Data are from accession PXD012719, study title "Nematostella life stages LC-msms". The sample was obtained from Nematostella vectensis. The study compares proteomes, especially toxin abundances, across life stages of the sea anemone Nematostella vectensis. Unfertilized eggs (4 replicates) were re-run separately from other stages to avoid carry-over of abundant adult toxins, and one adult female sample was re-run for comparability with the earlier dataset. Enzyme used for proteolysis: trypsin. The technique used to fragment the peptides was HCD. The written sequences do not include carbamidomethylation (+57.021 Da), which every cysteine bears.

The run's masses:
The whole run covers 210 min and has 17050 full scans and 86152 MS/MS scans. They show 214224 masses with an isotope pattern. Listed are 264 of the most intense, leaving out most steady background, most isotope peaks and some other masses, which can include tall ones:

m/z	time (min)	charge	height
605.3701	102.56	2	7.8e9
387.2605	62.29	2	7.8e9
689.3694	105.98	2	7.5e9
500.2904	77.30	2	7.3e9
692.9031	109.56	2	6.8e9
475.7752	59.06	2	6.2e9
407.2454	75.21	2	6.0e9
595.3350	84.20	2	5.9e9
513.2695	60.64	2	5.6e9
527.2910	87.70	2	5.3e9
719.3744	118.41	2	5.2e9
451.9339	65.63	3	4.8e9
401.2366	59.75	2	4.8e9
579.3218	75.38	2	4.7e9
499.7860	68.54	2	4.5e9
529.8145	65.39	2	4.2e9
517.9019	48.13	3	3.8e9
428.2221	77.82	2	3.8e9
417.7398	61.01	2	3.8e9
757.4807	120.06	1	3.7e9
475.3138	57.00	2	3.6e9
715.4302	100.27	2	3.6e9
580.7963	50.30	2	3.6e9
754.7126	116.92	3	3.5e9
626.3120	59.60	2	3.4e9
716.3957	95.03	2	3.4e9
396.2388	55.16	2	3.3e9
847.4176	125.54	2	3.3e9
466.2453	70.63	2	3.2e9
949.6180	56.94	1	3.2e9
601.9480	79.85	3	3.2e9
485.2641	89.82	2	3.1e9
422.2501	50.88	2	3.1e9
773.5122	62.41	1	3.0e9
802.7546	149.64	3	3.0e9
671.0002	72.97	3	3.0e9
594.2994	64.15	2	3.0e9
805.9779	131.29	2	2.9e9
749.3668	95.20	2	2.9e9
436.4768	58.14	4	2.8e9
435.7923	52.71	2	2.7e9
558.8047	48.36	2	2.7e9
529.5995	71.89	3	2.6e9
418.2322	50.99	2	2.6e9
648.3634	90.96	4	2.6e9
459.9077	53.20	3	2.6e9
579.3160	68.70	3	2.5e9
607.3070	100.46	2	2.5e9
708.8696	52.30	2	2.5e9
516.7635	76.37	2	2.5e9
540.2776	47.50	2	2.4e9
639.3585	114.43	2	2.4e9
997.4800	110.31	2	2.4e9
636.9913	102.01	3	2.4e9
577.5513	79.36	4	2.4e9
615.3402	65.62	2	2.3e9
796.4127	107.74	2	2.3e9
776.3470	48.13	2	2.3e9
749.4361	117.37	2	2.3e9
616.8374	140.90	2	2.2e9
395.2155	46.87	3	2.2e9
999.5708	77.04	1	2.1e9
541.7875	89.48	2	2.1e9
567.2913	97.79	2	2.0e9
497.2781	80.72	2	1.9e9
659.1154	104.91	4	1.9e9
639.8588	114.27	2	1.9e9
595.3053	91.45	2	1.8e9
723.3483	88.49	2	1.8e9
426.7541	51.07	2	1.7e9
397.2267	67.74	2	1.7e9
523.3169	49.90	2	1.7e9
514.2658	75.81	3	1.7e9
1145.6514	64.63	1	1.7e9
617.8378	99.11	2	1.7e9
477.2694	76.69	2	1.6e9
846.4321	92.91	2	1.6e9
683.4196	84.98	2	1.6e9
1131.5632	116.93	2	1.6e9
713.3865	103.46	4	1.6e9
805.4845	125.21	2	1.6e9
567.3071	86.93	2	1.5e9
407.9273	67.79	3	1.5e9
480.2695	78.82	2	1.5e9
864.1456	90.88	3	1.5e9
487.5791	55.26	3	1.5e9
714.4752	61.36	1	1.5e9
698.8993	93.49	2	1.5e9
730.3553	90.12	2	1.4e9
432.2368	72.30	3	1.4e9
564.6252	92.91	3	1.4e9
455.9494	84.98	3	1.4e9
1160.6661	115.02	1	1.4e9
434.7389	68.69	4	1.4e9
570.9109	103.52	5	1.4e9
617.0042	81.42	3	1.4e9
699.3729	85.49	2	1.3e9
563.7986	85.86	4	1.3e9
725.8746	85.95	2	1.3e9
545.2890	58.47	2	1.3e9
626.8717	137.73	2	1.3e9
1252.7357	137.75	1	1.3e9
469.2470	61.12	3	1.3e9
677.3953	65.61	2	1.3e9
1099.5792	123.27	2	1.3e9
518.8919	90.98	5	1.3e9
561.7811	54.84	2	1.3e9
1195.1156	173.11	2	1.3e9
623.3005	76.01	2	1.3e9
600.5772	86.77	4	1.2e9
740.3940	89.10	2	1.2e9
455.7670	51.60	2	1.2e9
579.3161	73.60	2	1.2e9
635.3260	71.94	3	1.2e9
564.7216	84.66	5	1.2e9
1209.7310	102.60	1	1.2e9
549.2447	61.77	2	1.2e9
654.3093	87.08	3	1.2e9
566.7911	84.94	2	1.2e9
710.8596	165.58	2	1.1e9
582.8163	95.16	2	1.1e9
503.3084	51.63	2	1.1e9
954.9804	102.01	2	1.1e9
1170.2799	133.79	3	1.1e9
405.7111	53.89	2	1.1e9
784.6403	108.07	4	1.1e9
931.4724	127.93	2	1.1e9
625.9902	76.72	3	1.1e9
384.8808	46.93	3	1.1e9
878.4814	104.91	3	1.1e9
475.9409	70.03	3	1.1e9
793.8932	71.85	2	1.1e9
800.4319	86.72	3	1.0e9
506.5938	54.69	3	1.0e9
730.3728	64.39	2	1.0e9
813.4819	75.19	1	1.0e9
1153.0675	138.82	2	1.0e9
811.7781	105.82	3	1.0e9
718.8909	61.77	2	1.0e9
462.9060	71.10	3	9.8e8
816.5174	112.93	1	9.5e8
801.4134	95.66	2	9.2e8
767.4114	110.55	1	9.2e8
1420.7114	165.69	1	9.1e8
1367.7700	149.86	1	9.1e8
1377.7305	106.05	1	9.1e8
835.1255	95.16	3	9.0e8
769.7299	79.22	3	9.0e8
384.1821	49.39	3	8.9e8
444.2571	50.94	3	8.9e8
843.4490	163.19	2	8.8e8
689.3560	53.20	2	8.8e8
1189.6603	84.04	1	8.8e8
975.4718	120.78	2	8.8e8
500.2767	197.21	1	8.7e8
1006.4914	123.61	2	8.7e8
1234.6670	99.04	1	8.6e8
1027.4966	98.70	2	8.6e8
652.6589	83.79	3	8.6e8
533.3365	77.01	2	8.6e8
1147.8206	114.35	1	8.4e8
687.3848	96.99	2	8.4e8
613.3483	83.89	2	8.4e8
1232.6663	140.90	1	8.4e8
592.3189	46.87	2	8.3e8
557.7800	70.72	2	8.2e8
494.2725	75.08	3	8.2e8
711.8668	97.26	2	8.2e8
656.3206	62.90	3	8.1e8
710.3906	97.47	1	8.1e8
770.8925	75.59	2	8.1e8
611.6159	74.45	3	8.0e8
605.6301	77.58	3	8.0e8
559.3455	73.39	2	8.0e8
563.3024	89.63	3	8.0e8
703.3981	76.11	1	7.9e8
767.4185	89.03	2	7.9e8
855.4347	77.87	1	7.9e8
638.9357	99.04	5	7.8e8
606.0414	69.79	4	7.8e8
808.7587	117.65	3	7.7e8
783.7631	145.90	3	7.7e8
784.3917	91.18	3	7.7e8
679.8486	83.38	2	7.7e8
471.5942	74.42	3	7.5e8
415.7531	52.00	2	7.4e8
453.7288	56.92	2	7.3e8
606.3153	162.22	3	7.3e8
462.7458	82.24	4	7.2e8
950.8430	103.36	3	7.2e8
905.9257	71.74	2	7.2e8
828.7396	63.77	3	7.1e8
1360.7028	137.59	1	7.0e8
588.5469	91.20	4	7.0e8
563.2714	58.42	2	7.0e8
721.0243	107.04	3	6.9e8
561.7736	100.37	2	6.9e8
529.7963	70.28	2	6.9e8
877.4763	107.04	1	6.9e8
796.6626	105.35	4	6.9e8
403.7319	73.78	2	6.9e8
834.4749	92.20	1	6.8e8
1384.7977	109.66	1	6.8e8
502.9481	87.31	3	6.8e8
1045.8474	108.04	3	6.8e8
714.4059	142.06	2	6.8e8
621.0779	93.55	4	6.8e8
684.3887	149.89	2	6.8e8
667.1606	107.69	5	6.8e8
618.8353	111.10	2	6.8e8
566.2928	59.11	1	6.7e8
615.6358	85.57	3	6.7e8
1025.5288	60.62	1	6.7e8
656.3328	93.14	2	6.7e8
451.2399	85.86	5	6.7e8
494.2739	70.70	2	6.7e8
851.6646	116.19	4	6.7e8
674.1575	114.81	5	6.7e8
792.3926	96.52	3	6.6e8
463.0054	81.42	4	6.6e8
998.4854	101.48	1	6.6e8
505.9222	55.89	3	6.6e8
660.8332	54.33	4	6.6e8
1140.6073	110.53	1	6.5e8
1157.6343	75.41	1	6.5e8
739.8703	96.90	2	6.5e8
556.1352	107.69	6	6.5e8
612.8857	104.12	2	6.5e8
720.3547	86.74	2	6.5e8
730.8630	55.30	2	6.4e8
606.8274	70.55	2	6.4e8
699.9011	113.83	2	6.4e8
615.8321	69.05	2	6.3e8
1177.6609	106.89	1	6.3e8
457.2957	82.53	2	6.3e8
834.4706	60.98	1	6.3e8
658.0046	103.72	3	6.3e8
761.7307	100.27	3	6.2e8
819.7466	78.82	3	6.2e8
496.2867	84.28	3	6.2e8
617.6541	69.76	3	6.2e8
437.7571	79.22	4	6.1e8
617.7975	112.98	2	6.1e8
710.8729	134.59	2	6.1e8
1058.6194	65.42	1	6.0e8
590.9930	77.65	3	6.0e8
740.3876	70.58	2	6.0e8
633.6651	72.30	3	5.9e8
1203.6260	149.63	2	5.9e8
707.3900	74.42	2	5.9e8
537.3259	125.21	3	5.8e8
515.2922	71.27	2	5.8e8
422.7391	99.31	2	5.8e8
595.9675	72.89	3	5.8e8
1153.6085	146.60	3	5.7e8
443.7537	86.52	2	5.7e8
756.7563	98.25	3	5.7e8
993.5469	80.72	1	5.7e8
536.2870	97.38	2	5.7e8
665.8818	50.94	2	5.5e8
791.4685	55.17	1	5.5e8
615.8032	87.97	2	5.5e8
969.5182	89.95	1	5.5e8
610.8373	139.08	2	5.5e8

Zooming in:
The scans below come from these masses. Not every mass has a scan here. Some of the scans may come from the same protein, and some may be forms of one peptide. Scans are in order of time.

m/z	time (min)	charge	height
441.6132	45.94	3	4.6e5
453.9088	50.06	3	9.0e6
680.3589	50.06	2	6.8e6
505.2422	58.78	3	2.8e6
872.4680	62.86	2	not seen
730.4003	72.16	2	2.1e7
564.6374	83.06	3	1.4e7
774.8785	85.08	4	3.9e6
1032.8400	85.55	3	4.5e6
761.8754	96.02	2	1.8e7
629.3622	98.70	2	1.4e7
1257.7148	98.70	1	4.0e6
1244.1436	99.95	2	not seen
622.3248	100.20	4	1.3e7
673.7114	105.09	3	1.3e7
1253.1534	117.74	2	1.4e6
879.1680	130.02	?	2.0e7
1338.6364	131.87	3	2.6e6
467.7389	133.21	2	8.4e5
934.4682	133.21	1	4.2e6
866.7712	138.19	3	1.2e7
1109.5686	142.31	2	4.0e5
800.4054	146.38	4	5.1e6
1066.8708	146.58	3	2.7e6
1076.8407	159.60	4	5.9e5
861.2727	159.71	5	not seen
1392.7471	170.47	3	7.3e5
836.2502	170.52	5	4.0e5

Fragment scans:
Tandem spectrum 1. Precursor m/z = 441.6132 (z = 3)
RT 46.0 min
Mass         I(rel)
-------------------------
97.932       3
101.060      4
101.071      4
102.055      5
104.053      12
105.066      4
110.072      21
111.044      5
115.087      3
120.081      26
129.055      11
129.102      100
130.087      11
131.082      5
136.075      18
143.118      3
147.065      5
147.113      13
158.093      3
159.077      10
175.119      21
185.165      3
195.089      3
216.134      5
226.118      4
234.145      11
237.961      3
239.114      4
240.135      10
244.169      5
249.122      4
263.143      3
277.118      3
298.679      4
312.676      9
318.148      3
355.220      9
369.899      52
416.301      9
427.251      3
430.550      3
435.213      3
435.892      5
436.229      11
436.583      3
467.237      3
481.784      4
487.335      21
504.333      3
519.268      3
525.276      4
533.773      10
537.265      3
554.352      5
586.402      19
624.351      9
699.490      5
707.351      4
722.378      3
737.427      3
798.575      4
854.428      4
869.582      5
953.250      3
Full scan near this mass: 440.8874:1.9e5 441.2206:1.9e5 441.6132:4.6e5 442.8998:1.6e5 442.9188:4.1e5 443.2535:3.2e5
Interpretation: SKTHAVIVALKR
Probability correct: 99%
Protein: Proteasome subunit alpha type (NEMVEDRAFT_v1g10968, A7SI51)
Fragment matches:
110.072,Imm-H
158.093,y1-NH3
175.119,y1
216.134,b2
244.169,y4++
263.143,b5++
312.676,b6++
416.301,y3
436.229,b4-H2O
487.335,y4
525.276,b5
554.352,y10++
586.402,y5
624.351,b6
699.490,y6
737.427,b7
869.582,y8

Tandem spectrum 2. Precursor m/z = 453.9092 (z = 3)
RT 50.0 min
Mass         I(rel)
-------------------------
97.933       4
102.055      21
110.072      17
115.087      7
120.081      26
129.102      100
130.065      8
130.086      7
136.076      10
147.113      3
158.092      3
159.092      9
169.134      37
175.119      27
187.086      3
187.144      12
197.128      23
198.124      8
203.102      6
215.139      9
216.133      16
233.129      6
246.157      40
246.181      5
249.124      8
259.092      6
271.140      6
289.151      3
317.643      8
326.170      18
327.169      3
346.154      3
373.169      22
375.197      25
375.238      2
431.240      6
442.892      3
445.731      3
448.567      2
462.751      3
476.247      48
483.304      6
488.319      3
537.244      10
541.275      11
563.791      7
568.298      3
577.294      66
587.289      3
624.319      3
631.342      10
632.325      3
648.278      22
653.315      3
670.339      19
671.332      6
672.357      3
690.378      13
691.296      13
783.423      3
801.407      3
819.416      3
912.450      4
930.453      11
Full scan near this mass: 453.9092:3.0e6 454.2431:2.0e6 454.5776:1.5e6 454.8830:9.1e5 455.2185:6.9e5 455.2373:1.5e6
Interpretation: SKPVEELTTEAR
Probability correct: 98%
Protein: Uncharacterized protein (NEMVEDRAFT_v1g236578, A7RRT7)
Fragment matches:
102.055,Imm-E
158.092,y1-NH3
175.119,y1
198.124,b2-H2O
216.133,b2
246.157,y2
289.151,y5++
326.170,int PVE
375.197,y3
476.247,y4
563.791,y10-H2O++
568.298,int PVEEL
577.294,y5
653.315,b6-NH3
670.339,b6
690.378,y6
783.423,b7
801.407,y7-H2O
819.416,y7
930.453,y8-H2O

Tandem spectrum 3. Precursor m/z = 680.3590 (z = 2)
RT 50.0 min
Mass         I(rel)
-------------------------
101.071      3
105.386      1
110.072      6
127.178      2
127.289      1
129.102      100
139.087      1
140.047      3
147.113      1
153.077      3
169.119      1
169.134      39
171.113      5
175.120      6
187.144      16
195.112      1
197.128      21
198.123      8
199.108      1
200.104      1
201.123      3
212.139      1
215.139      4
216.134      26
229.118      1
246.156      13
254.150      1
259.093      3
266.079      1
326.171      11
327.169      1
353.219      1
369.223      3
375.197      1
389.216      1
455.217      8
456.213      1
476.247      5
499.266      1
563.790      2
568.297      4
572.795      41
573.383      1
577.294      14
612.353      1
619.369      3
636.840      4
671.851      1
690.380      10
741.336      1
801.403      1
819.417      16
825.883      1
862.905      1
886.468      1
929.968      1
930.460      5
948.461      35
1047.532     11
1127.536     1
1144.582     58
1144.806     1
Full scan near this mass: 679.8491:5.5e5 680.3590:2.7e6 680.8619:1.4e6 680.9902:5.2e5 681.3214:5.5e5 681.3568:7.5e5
Same neutral mass as scan 2, at another charge and at about the same time. Recurring here: that scan's b2, y1, y2, y3, y4, y5, y6 and y7.
Interpretation: SKPVEELTTEAR
Probability correct: 99%
Protein: Uncharacterized protein (NEMVEDRAFT_v1g236578, A7RRT7)
Fragment matches:
169.134,int PV-CO
175.120,y1
187.144,int LT-CO
197.128,int PV
198.123,b2-H2O
199.108,b2-NH3
201.123,int VE-CO
215.139,int LT
216.134,b2
229.118,int VE
246.156,y2
259.093,int EE
326.171,int PVE
375.197,y3
476.247,y4
563.790,y10-H2O++
568.297,int PVEEL
572.795,y10++
577.294,y5
636.840,y11++
671.851,precursor-NH3++
690.380,y6
801.403,y7-H2O
819.417,y7
930.460,y8-H2O
948.461,y8
1047.532,y9
1144.582,y10

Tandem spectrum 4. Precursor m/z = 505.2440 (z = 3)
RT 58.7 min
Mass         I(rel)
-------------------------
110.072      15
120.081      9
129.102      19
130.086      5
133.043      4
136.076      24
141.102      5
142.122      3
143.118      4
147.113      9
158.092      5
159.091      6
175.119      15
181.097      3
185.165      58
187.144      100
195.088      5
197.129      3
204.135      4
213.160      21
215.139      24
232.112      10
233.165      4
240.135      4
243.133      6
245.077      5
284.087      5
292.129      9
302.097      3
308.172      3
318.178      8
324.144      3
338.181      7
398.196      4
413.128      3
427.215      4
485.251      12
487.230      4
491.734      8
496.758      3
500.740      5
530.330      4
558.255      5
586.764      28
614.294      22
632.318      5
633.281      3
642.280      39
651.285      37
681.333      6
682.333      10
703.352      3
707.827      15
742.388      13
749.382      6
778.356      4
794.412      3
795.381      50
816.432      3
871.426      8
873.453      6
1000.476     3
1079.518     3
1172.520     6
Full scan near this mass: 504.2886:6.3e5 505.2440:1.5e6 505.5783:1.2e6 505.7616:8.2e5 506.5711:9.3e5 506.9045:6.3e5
Interpretation: VLEGDEEKEFYR
Probability correct: 99%
Protein: Uncharacterized protein (NEMVEDRAFT_v1g236578, A7RRT7)
Fragment matches:
120.081,Imm-F
136.076,Imm-Y
158.092,y1-NH3
175.119,y1
185.165,a2
213.160,b2
215.139,int LE-CO
243.133,int LE
245.077,int DE
284.087,int EGD-H2O
302.097,int EGD
338.181,y2
427.215,y6-H2O++
485.251,y3
491.734,y7-H2O++
500.740,y7++
558.255,y8++
586.764,y9++
614.294,y4
642.280,y10-H2O++
651.285,y10++
707.827,y11++
742.388,y5
871.426,y6
1000.476,y7
1172.520,y9
Probable co-eluting peptide: HGLWGDGLR (2+, m/z 505.76): b2 195.088, b3 308.172, y6 703.352, y7 816.432, y8 873.453

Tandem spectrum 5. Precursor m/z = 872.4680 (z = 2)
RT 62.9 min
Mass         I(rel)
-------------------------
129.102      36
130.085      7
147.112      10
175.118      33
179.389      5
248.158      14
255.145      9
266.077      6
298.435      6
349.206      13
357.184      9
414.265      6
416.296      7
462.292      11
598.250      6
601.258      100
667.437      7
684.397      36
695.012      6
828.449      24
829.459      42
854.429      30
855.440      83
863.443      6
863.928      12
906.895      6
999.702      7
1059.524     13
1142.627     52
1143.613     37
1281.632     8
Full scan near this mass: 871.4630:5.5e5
Interpretation: ALRETLPNEQELTTK at M+1
Probability correct: 90%
Protein: Proteasome subunit alpha type (NEMVEDRAFT_v1g10968, A7SI51)
Fragment matches:
129.102,y1-H2O
130.085,y1-NH3
147.112,y1
248.158,y2
349.206,y3
462.292,y4
684.397,b6
863.443,precursor-NH3++
1059.524,y9
1281.632,b11

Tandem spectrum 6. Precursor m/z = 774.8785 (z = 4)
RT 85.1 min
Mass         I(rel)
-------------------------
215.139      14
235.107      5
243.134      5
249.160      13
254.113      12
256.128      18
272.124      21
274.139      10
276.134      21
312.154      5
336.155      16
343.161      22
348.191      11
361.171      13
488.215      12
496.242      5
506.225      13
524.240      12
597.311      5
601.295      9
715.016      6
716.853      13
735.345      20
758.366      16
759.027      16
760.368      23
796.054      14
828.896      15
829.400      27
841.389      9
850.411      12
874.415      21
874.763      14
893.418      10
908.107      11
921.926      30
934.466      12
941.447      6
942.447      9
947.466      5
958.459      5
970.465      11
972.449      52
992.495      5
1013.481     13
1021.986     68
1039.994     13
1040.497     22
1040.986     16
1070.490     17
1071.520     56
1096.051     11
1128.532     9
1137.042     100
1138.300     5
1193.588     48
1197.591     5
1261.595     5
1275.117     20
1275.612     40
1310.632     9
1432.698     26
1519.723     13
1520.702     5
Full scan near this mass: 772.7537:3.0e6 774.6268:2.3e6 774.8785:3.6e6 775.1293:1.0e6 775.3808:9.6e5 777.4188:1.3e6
Interpretation: SVSTTAYIMVVTGEHSPHKEQSEQFFR at M+1
Probability correct: 99%
Protein: Protein NDRG3 (NEMVEDRAFT_v1g247562, A7SUY2)
Fragment matches:
235.107,int AY
256.128,b3-H2O
274.139,b3
276.134,int QF
336.155,int TAY
348.191,int AYI
361.171,int STTA
597.311,y4
716.853,y11++
758.366,y19+++
760.368,y12++
796.054,y20+++
828.896,y13++
829.400,y13++ isotope
850.411,y21+++
893.418,y14++
921.926,y15++
941.447,y7
942.447,y7 isotope
970.465,y25+++
972.449,y16++
1013.481,y17-NH3++
1021.986,y17++
1070.490,y8
1071.520,y18++
1128.532,y19-NH3++
1137.042,y19++
1193.588,y20++
1275.117,y21++
1275.612,y21++ isotope
1310.632,y22++
1432.698,y11
1519.723,y12

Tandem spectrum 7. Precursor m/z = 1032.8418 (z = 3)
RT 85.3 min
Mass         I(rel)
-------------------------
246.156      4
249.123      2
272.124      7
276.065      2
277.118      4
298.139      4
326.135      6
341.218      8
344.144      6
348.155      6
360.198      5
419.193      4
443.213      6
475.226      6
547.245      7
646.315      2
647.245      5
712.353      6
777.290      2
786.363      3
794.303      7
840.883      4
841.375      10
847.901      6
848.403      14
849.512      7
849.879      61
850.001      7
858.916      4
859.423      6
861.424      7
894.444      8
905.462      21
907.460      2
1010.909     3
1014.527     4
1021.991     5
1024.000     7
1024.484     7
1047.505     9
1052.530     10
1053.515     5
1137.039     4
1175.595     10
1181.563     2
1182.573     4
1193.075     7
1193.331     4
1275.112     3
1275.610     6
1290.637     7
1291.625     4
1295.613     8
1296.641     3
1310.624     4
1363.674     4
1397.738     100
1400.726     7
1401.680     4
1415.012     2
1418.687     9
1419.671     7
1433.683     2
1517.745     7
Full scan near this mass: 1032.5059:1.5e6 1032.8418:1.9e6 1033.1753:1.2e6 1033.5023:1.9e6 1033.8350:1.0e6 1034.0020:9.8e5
Interpretation: SVSTTAYIMVVTGEHSPHKEQSEQFFR at M+1
Probability correct: 55%
Protein: Protein NDRG3 (NEMVEDRAFT_v1g247562, A7SUY2), if the peptide is right
Fragment matches:
1021.991,y17++
1053.515,b10
1137.039,y19++
1181.563,y9-NH3
1182.573,y9-NH3 isotope
1275.112,y21++
1275.610,y21++ isotope
1310.624,y22++

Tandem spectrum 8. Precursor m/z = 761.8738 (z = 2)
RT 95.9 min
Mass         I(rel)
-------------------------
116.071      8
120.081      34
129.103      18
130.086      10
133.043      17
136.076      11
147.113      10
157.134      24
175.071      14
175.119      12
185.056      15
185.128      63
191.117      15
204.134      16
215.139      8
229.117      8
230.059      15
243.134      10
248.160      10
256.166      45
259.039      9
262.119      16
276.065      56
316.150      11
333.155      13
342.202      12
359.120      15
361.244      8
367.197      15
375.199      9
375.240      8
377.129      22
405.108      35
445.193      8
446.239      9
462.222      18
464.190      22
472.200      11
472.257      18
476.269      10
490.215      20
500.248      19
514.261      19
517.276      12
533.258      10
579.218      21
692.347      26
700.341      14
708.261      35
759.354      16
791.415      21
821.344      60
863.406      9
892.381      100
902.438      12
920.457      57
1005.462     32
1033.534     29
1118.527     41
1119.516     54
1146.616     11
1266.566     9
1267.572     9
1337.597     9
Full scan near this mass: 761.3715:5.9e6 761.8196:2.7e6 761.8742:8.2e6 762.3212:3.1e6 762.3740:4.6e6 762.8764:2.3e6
Interpretation: SSSDLIEVSEDLTK
Probability correct: 90%
Protein: Uncharacterized protein (NEMVEDRAFT_v1g236578, A7RRT7)
Fragment matches:
129.103,y1-H2O
130.086,y1-NH3
147.113,y1
175.071,b2
248.160,y2
316.150,int SDL
342.202,int DLI
359.120,b4-H2O
361.244,y3
377.129,b4
445.193,int EVSE
462.222,a5
472.200,b5-H2O
476.269,y4
490.215,b5
517.276,y9++
692.347,y6
791.415,y7
902.438,y8-H2O
920.457,y8
1033.534,y9
1146.616,y10

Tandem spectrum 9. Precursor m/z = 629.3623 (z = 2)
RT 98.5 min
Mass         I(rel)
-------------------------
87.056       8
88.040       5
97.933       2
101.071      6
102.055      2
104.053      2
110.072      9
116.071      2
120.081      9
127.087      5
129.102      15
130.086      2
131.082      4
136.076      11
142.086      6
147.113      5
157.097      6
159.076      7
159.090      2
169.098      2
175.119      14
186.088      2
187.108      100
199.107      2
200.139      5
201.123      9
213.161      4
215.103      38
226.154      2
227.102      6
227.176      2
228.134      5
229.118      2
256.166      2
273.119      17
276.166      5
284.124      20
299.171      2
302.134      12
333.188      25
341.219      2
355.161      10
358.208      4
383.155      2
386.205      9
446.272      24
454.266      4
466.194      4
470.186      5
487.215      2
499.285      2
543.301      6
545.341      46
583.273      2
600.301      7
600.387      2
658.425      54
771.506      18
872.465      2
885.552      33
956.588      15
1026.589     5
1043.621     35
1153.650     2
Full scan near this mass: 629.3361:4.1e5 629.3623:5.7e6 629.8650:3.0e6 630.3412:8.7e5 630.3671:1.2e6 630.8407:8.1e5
Interpretation: DVSANLIVLGTR
Probability correct: 99%
Protein: UspA domain-containing protein (NEMVEDRAFT_v1g130660, A7ST34)
Fragment matches:
87.056,Imm-N
88.040,a1
131.082,int SA-CO
159.076,int SA
175.119,y1
186.088,int AN
187.108,a2
200.139,int NL-CO
213.161,int IV
215.103,b2
227.176,int LI
228.134,int NL
273.119,int SAN
276.166,y2
284.124,b3-H2O
299.171,int ANL
302.134,b3
333.188,y3
341.219,int NLI
355.161,b4-H2O
386.205,int SANL
446.272,y4
470.186,b5-NH3
487.215,b5
545.341,y5
583.273,b6-NH3
600.301,b6
658.425,y6
771.506,y7
885.552,y8
956.588,y9
1026.589,y10-NH3
1043.621,y10

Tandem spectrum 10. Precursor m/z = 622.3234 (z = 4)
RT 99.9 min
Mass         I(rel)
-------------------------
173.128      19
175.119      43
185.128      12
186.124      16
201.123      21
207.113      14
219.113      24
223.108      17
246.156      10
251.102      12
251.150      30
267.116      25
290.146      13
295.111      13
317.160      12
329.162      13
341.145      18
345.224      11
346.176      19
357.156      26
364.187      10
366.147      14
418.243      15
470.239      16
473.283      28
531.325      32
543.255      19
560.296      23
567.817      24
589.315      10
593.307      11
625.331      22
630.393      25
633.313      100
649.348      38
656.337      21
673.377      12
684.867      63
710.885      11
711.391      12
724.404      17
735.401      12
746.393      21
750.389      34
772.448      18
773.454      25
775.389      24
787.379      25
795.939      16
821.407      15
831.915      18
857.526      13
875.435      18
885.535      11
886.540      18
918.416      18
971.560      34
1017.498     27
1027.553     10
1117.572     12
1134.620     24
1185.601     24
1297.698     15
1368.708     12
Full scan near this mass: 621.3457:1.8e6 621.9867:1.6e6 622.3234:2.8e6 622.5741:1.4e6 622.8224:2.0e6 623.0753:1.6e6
Interpretation: LHYEIMMVVGKPAGDVICQVAR
Probability correct: 99%
Protein: UspA domain-containing protein (NEMVEDRAFT_v1g130660, A7ST34)
Fragment matches:
175.119,y1
246.156,y2
251.150,b2
317.160,y5++
341.145,int PAGD
345.224,y3
473.283,y4
543.255,b4
593.307,y11++
633.313,y5
656.337,b5
735.401,y14++
746.393,y6
787.379,b6
821.407,b15++
918.416,b7
1017.498,b8
1185.601,y11

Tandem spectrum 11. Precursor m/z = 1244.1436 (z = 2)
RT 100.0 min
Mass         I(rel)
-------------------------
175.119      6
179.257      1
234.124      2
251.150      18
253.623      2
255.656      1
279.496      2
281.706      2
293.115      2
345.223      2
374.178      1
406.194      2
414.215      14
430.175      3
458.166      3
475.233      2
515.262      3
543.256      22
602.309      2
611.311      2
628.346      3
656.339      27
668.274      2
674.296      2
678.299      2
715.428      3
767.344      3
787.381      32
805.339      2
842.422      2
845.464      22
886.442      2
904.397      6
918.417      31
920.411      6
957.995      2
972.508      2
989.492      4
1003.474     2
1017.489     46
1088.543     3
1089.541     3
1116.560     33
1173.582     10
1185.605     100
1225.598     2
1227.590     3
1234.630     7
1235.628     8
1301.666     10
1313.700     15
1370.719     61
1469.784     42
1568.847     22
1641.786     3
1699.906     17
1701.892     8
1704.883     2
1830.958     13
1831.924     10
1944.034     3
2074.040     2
Interpretation: LHYEIMMVVGKPAGDVICQVAR at M+1
Probability correct: 99%
Protein: UspA domain-containing protein (NEMVEDRAFT_v1g130660, A7ST34)
Fragment matches:
175.119,y1
251.150,b2
293.115,int YE
345.223,y3
406.194,int YEI
414.215,b3
430.175,int HYE
515.262,a4
543.256,b4
628.346,a5
656.339,b5
787.381,b6
845.464,y7
918.417,b7
972.508,y18++
989.492,a8
1017.489,b8
1088.543,y10
1089.541,y10 isotope
1116.560,b9
1173.582,b10
1185.605,y11
1234.630,precursor-H2O++
1301.666,b11
1313.700,y12
1370.719,y13
1469.784,b13
1568.847,y15
1641.786,b15
1699.906,y16
1830.958,y17
1944.034,y18

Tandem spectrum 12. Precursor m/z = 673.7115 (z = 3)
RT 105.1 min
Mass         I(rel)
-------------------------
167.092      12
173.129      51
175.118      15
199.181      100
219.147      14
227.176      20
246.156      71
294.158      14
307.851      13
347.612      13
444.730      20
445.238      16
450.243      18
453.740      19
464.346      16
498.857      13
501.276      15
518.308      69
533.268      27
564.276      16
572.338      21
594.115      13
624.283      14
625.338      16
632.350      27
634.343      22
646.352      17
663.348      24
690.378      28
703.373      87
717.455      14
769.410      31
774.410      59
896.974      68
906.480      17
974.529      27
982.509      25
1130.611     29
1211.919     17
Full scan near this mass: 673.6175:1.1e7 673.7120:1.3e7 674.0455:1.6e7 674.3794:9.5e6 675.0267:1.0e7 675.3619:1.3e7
Interpretation: ILPIDTHVGVSIAGLTADAR
Probability correct: 90%
Protein: Proteasome subunit alpha type (NEMVEDRAFT_v1g10968, A7SI51)
Fragment matches:
175.118,y1
199.181,a2
227.176,b2
246.156,y2
294.158,int HVG
533.268,y5
564.276,int PIDTH
646.352,y6
663.348,int PIDTHV
703.373,y7
774.410,y8
896.974,y18++
974.529,y10
1130.611,y12

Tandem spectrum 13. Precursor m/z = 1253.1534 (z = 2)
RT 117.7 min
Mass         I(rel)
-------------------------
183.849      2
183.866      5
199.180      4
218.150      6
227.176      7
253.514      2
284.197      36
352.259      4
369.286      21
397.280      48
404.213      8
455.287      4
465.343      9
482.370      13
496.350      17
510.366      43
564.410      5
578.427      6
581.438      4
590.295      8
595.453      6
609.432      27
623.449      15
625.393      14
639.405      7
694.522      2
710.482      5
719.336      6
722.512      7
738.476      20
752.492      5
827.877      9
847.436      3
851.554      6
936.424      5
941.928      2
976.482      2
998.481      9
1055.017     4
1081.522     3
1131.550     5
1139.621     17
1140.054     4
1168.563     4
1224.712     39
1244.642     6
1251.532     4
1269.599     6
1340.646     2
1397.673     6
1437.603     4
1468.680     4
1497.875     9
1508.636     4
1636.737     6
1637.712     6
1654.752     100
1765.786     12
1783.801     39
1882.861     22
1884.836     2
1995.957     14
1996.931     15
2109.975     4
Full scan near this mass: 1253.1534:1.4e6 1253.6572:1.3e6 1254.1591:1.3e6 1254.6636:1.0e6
Interpretation: ILGLILVEPCGATSSFKEWGEAK
Probability correct: 99%
Protein: Protein NDRG3 (NEMVEDRAFT_v1g247562, A7SUY2)
Fragment matches:
199.180,a2
218.150,y2
227.176,b2
284.197,b3
369.286,a4
397.280,b4
404.213,y4
455.287,int ILVE
482.370,a5
510.366,b5
590.295,y5
595.453,a6
623.449,b6
694.522,a7
719.336,y6
722.512,b7
827.877,y15++
847.436,y7
851.554,b8
941.928,y17++
976.482,y8-H2O
998.481,y18++
1055.017,y19++
1081.522,y9
1131.550,y21-NH3++
1140.054,y21++
1168.563,y10
1244.642,precursor-NH3++
1269.599,y11
1340.646,y12
1397.673,y13
1636.737,y15-H2O
1637.712,y15-NH3
1654.752,y15
1765.786,y16-H2O
1783.801,y16
1882.861,y17
1995.957,y18

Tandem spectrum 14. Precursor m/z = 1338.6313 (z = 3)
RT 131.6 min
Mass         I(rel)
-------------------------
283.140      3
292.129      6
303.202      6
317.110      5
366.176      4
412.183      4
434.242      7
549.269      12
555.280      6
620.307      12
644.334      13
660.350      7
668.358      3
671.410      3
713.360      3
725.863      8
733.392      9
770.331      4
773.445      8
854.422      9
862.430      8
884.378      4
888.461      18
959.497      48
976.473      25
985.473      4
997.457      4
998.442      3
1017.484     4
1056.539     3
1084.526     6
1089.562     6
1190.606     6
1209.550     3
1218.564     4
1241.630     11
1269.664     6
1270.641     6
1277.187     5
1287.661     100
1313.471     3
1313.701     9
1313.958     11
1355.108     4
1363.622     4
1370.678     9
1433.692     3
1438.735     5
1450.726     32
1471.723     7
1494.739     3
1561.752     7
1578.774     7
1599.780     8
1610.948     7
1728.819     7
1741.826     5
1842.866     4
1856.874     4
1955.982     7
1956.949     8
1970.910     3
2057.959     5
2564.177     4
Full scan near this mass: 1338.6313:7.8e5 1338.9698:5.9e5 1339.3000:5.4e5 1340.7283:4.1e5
Interpretation: FVIYHLDAPGQETGAENLSNDYQYPTINELADMVGK at M+1
Probability correct: 80%
Protein: Protein NDRG3 (NEMVEDRAFT_v1g247562, A7SUY2), if the peptide is right
Fragment matches:
283.140,int PGQ
292.129,int YQ
303.202,y3
317.110,int SND
366.176,int HLD
412.183,int PGQE
434.242,y4
549.269,y5
555.280,int PTINE
620.307,y6
644.334,y12++
660.350,b5
668.358,int PTINEL
725.863,y13++
733.392,y7
862.430,y8
888.461,b7
959.497,b8
976.473,y9
1089.562,y10
1190.606,y11
1209.550,b22-NH3++
1218.564,y33+++
1241.630,b11
1270.641,y12-NH3
1287.661,y12
1355.108,b24-NH3++
1363.622,b24++
1370.678,b12
1433.692,y13-NH3
1450.726,y13
1471.723,b13
1561.752,y14-NH3
1578.774,y14
1599.780,b15
1728.819,b16
1842.866,b17
1856.874,y16
1970.910,y17
2057.959,y18

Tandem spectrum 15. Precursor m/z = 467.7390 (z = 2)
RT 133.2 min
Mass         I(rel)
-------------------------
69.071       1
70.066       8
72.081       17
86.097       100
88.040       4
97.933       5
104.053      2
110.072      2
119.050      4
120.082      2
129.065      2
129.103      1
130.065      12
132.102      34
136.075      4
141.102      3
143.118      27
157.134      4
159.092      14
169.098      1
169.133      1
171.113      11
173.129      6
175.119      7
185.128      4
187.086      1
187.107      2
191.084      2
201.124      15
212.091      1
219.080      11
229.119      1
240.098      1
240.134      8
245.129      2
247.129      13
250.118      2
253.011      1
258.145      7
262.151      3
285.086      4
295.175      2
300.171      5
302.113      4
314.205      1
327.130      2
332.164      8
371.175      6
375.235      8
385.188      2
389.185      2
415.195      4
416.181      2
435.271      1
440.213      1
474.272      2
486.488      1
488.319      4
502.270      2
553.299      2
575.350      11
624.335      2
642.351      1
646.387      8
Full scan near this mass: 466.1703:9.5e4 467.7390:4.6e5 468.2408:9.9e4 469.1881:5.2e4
Interpretation: AVSMLWDI
Probability correct: 99%
Protein: Succinate dehydrogenase [ubiquinone] cytochrome b small subunit (NEMVEDRAFT_v1g90548, A7RR14)
Fragment matches:
72.081,Imm-V
86.097,Imm-L/I
88.040,Imm-D
104.053,Imm-M
132.102,y1
143.118,a2
159.092,Imm-W
169.098,int VS-H2O
171.113,b2
187.107,int VS
191.084,int SM-CO
219.080,int SM
229.119,y2-H2O
240.134,b3-H2O
247.129,y2
258.145,b3
300.171,int LW
302.113,int WD
332.164,int SML
371.175,b4-H2O
389.185,b4
415.195,y3-H2O
474.272,a5
502.270,b5

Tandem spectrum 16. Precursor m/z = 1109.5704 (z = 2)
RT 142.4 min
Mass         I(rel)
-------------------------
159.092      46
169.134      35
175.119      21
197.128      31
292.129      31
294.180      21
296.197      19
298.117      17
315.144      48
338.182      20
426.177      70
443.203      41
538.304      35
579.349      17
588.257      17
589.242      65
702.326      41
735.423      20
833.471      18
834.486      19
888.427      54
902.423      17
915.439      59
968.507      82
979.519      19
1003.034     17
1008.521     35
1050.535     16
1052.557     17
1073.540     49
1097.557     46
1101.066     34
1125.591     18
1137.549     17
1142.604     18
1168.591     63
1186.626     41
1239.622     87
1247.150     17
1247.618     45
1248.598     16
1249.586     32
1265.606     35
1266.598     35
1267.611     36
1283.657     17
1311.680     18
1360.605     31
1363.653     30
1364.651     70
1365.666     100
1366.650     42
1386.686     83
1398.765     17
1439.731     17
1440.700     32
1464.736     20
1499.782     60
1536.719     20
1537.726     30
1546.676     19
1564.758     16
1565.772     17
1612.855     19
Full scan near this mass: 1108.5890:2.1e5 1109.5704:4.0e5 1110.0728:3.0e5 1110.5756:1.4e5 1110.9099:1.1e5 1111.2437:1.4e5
Interpretation: QWQYLLFAAEPYETIAFK
Probability correct: 90%
Protein: Splicing factor 3A subunit 2 (NEMVEDRAFT_v1g243113, A7S618)
Fragment matches:
159.092,Imm-W
292.129,int QY
294.180,y2
298.117,b2-NH3
315.144,b2
426.177,b3-NH3
443.203,b3
579.349,y5
588.257,b4-H2O
589.242,b4-NH3
702.326,b5-NH3
968.507,y8
1050.535,b8
1097.557,y9
1168.591,y10
1239.622,y11
1386.686,y12
1499.782,y13
1612.855,y14

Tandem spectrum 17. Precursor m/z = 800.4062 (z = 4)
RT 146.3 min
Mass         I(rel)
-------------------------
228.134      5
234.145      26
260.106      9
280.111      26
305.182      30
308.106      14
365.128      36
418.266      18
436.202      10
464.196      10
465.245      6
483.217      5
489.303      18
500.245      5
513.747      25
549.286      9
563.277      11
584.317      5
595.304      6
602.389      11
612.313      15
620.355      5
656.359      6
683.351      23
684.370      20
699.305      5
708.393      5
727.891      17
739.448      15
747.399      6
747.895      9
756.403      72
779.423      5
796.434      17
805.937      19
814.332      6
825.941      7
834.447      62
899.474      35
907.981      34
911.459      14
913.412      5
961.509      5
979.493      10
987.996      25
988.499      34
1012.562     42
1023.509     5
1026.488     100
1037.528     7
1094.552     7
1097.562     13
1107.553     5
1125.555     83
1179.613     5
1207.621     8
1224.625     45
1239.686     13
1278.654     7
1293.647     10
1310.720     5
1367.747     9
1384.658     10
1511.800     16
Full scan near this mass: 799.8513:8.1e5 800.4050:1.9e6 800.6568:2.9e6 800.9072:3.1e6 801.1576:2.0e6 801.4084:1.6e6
Interpretation: VLDHFALDDVVCFGVGSGANILCHLALASK
Probability correct: 99%
Protein: Protein NDRG3 (NEMVEDRAFT_v1g247562, A7SUY2)
Fragment matches:
228.134,int NI
234.145,y2
260.106,int VC
280.111,int CF-CO
305.182,y3
308.106,int CF
365.128,int CFG
418.266,y4
464.196,int VCFG
465.245,b4
489.303,y5
513.747,b9++
563.277,b10++
584.317,a5
602.389,y6
612.313,b5
683.351,b6
684.370,y13++
727.891,y14++
739.448,y7
747.399,y15-H2O++
747.895,y15-NH3++
756.403,y15++
796.434,b7
805.937,y16++
825.941,y17-NH3++
834.447,y17++
899.474,y8
907.981,y18++
911.459,b8
979.493,y19-NH3++
987.996,y19++
988.499,y19++ isotope
1012.562,y9
1026.488,b9
1037.528,y20++
1097.562,a10
1107.553,b10-H2O
1125.555,b10
1224.625,b11
1239.686,y11
1310.720,y12
1367.747,y13
1384.658,b12
1511.800,y15

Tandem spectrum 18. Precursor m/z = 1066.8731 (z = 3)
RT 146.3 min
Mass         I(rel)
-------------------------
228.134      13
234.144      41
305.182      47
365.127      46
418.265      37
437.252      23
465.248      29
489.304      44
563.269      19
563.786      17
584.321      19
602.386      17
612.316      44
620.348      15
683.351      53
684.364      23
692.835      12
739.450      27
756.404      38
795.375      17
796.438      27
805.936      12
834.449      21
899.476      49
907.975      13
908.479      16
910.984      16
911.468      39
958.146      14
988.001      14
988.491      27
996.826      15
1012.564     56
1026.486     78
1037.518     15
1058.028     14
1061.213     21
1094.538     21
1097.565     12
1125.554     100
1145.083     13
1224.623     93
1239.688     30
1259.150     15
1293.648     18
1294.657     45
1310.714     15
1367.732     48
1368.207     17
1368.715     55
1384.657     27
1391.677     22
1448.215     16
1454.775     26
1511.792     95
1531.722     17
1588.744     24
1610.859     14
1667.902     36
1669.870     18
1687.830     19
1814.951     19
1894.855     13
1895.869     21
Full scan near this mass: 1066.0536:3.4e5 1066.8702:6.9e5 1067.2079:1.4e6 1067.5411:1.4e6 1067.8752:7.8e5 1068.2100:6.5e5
Same neutral mass as scan 17, in a different charge state and at about the same time. The peaks in common include that scan's y13++, y15, y15++, y16++, y17++, y18++, y19++ and y20++.
Interpretation: VLDHFALDDVVCFGVGSGANILCHLALASK
Probability correct: 99%
Protein: Protein NDRG3 (NEMVEDRAFT_v1g247562, A7SUY2)
Fragment matches:
228.134,int NI
234.144,y2
305.182,y3
365.127,int CFG
418.265,y4
437.252,a4
465.248,b4
489.304,y5
584.321,a5
602.386,y6
612.316,b5
620.348,y11++
683.351,b6
684.364,y13++
692.835,b12++
739.450,y7
756.404,y15++
796.438,b7
805.936,y16++
834.449,y17++
899.476,y8
907.975,y18++
908.479,y18++ isotope
911.468,b8
988.001,y19++
1012.564,y9
1026.486,b9
1037.518,y20++
1061.213,precursor-NH3+++
1097.565,a10
1125.554,b10
1224.623,b11
1239.688,y11
1310.714,y12
1367.732,y13
1384.657,b12
1454.775,y14
1511.792,y15
1531.722,b13
1588.744,b14
1610.859,y16
1667.902,y17
1687.830,b15
1814.951,y18

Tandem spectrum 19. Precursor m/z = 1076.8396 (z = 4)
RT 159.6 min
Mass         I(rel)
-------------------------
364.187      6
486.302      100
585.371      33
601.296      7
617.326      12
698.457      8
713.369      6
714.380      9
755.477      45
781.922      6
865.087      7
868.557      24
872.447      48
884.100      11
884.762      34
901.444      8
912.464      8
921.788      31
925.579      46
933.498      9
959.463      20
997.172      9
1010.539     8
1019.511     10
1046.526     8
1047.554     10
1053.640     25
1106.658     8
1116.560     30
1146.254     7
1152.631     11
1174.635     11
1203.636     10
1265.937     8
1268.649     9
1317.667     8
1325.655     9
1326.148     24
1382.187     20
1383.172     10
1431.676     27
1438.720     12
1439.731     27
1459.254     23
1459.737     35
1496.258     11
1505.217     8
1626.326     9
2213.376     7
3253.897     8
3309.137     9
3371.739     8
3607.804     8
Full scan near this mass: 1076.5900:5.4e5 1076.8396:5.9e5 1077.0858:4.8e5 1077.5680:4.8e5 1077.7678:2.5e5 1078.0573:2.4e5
Interpretation: KYSILKPDCGTSVLEEKPDTMAEGLLLFIQGLGLVPTLR at M+2
Probability correct: 90%
Protein: Protein NDRG3 (NEMVEDRAFT_v1g247562, A7SUY2)
Fragment matches:
364.187,int YSI
486.302,y4
585.371,y5
698.457,y6
755.477,y7
781.922,b14++
865.087,b23+++
868.557,y8
884.100,b24+++
921.788,b25+++
925.579,y9
997.172,b27+++
1053.640,y10
1325.655,b24++
1326.148,b24++ isotope
1382.187,b25++
1438.720,b26++

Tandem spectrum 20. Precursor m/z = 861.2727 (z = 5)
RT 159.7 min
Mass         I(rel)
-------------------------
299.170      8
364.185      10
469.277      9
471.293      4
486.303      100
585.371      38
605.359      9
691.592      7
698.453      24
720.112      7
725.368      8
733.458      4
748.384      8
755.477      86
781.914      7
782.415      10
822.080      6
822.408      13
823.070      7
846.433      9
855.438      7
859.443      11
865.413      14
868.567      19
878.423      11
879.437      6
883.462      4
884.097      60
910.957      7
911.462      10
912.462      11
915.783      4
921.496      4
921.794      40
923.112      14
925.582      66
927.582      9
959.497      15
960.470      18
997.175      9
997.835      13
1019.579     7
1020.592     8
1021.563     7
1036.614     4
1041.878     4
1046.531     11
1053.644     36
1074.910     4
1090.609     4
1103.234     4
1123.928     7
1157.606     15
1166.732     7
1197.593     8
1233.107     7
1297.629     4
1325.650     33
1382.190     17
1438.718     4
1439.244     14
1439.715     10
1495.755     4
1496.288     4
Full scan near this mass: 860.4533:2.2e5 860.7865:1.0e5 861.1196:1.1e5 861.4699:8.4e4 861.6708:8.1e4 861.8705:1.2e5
Interpretation: KYSILKPDCGTSVLEEKPDTMAEGLLLFIQGLGLVPTLR
Probability correct: 90%
Protein: Protein NDRG3 (NEMVEDRAFT_v1g247562, A7SUY2)
Fragment matches:
299.170,int IQG
364.185,int YSI
469.277,y4-NH3
486.303,y4
585.371,y5
605.359,b5
698.453,y6
725.368,b13++
733.458,b6
755.477,y7
781.914,b14++
782.415,b14++ isotope
822.080,b22+++
822.408,b22+++ isotope
846.433,b15++
868.567,y8
884.097,b24+++
910.957,b16++
911.462,b16++ isotope
921.794,b25+++
925.582,y9
959.497,b26+++
997.175,b27+++
1036.614,y10-NH3
1053.644,y10
1166.732,y11
1325.650,b24++
1382.190,b25++
1438.718,b26++

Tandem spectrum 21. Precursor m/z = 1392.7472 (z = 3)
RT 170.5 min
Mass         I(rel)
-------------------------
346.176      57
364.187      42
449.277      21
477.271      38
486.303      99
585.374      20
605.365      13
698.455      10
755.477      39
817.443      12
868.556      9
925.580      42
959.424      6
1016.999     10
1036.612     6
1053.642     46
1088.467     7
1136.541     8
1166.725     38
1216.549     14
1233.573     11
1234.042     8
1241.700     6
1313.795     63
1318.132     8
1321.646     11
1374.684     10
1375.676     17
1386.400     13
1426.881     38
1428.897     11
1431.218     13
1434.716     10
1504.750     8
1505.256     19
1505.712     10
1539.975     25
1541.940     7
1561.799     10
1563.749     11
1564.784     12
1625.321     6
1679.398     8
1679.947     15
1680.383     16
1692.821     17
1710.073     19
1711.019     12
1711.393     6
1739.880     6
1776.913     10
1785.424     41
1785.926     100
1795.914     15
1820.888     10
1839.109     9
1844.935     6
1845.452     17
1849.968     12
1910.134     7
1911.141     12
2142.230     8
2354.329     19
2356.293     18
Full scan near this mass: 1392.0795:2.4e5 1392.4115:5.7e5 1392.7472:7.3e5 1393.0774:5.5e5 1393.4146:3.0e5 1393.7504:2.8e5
Interpretation: YSILKPDCGTSVLEEKPDTMAEGLLLFIQGLGLVPTLR at M+2
Probability correct: 99%
Protein: Protein NDRG3 (NEMVEDRAFT_v1g247562, A7SUY2)
Fragment matches:
346.176,b3-H2O
364.187,b3
449.277,a4
477.271,b4
486.303,y4
585.374,y5
605.365,b5
698.455,y6
755.477,y7
817.443,b7
868.556,y8
925.580,y9
1016.999,b18++
1036.612,y10-NH3
1053.642,y10
1166.725,y11
1241.700,y23++
1313.795,y12
1318.132,b24++
1321.646,b12
1374.684,b25++
1386.400,precursor-NH3+++
1426.881,y13
1431.218,b26++
1434.716,b13
1504.750,b27++
1505.256,b27++ isotope
1539.975,y14
1563.749,b14
1625.321,b29++
1679.398,y31++
1692.821,b15
1710.073,y16
1776.913,y33-NH3++
1785.424,y33++
1785.926,y33++ isotope
1820.888,b16
1839.109,y17
1910.134,y18
1911.141,y18 isotope
2142.230,y20
2354.329,y22

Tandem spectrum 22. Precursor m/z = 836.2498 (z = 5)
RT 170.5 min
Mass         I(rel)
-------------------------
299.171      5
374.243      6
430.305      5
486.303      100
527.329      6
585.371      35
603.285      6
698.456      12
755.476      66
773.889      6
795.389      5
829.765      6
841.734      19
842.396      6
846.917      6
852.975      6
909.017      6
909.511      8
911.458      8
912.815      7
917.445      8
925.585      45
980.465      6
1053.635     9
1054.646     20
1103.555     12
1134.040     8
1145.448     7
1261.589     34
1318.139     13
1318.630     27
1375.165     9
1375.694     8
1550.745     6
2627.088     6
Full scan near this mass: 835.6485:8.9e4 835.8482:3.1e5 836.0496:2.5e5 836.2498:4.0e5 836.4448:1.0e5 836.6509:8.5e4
Interpretation: YSILKPDCGTSVLEEKPDTMAEGLLLFIQGLGLVPTLR at M+3
Probability correct: 60%
Protein: Protein NDRG3 (NEMVEDRAFT_v1g247562, A7SUY2), if the peptide is right
Fragment matches:
299.171,int IQG
374.243,int LLF
486.303,y4
527.329,y10++
585.371,y5
603.285,b11-NH3++
698.456,y6
755.476,y7
846.917,b15++
925.585,y9
1053.635,y10
1054.646,y10 isotope
1261.589,b23++
1318.139,b24++
1318.630,b24++ isotope

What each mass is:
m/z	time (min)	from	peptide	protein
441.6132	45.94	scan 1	SKTHAVIVALKR	Proteasome subunit alpha type (A7SI51)
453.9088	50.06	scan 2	SKPVEELTTEAR	Uncharacterized protein (A7RRT7)
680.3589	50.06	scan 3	SKPVEELTTEAR	Uncharacterized protein (A7RRT7)
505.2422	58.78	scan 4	VLEGDEEKEFYR	Uncharacterized protein (A7RRT7)
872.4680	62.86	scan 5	ALRETLPNEQELTTK at M+1	Proteasome subunit alpha type (A7SI51)
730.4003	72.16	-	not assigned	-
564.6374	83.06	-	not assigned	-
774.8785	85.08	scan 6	SVSTTAYIMVVTGEHSPHKEQSEQFFR at M+1	Protein NDRG3 (A7SUY2)
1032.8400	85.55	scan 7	SVSTTAYIMVVTGEHSPHKEQSEQFFR at M+1 (uncertain)	Protein NDRG3 (A7SUY2), if the peptide is right
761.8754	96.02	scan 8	SSSDLIEVSEDLTK	Uncharacterized protein (A7RRT7)
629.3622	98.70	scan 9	DVSANLIVLGTR	UspA domain-containing protein (A7ST34)
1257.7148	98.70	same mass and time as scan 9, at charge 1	DVSANLIVLGTR	UspA domain-containing protein (A7ST34)
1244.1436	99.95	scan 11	LHYEIMMVVGKPAGDVICQVAR at M+1	UspA domain-containing protein (A7ST34)
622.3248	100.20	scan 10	LHYEIMMVVGKPAGDVICQVAR	UspA domain-containing protein (A7ST34)
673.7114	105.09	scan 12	ILPIDTHVGVSIAGLTADAR	Proteasome subunit alpha type (A7SI51)
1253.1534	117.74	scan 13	ILGLILVEPCGATSSFKEWGEAK	Protein NDRG3 (A7SUY2)
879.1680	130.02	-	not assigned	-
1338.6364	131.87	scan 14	FVIYHLDAPGQETGAENLSNDYQYPTINELADMVGK at M+1 (uncertain)	Protein NDRG3 (A7SUY2), if the peptide is right
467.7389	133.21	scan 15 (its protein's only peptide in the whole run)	AVSMLWDI	Succinate dehydrogenase [ubiquinone] cytochrome b small subunit (A7RR14) (rests on one peptide)
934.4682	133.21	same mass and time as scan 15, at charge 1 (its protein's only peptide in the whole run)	AVSMLWDI	Succinate dehydrogenase [ubiquinone] cytochrome b small subunit (A7RR14) (rests on one peptide)
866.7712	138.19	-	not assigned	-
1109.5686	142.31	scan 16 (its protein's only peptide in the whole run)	QWQYLLFAAEPYETIAFK	Splicing factor 3A subunit 2 (A7S618) (rests on one peptide)
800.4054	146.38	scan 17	VLDHFALDDVVCFGVGSGANILCHLALASK	Protein NDRG3 (A7SUY2)
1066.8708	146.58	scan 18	VLDHFALDDVVCFGVGSGANILCHLALASK	Protein NDRG3 (A7SUY2)
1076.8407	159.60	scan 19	KYSILKPDCGTSVLEEKPDTMAEGLLLFIQGLGLVPTLR at M+2	Protein NDRG3 (A7SUY2)
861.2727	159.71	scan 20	KYSILKPDCGTSVLEEKPDTMAEGLLLFIQGLGLVPTLR	Protein NDRG3 (A7SUY2)
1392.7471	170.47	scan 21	YSILKPDCGTSVLEEKPDTMAEGLLLFIQGLGLVPTLR at M+2	Protein NDRG3 (A7SUY2)
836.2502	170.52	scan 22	YSILKPDCGTSVLEEKPDTMAEGLLLFIQGLGLVPTLR at M+3 (uncertain)	Protein NDRG3 (A7SUY2), if the peptide is right

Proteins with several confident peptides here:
- Scans 1, 5 and 12: 3 peptides of Proteasome subunit alpha type (NEMVEDRAFT_v1g10968, A7SI51). These scans cover residues 39-50, 62-81 and 193-207 of its 232 residues.
- Scans 2, 3, 4 and 8: 3 peptides of Uncharacterized protein (NEMVEDRAFT_v1g236578, A7RRT7). These scans cover residues 81-94, 100-111 and 313-324 of its 386 residues.
- Scans 6, 13, 17, 18, 19, 20 and 21: 5 peptides of Protein NDRG3 (NEMVEDRAFT_v1g247562, A7SUY2). These scans cover residues 108-137, 142-164, 241-267 and 276-314 of its 336 residues. Scans 7, 14 and 22 may belong here too.
- Scans 9, 10 and 11: 2 peptides of UspA domain-containing protein (NEMVEDRAFT_v1g130660, A7ST34). These scans cover residues 88-121 of its 159 residues.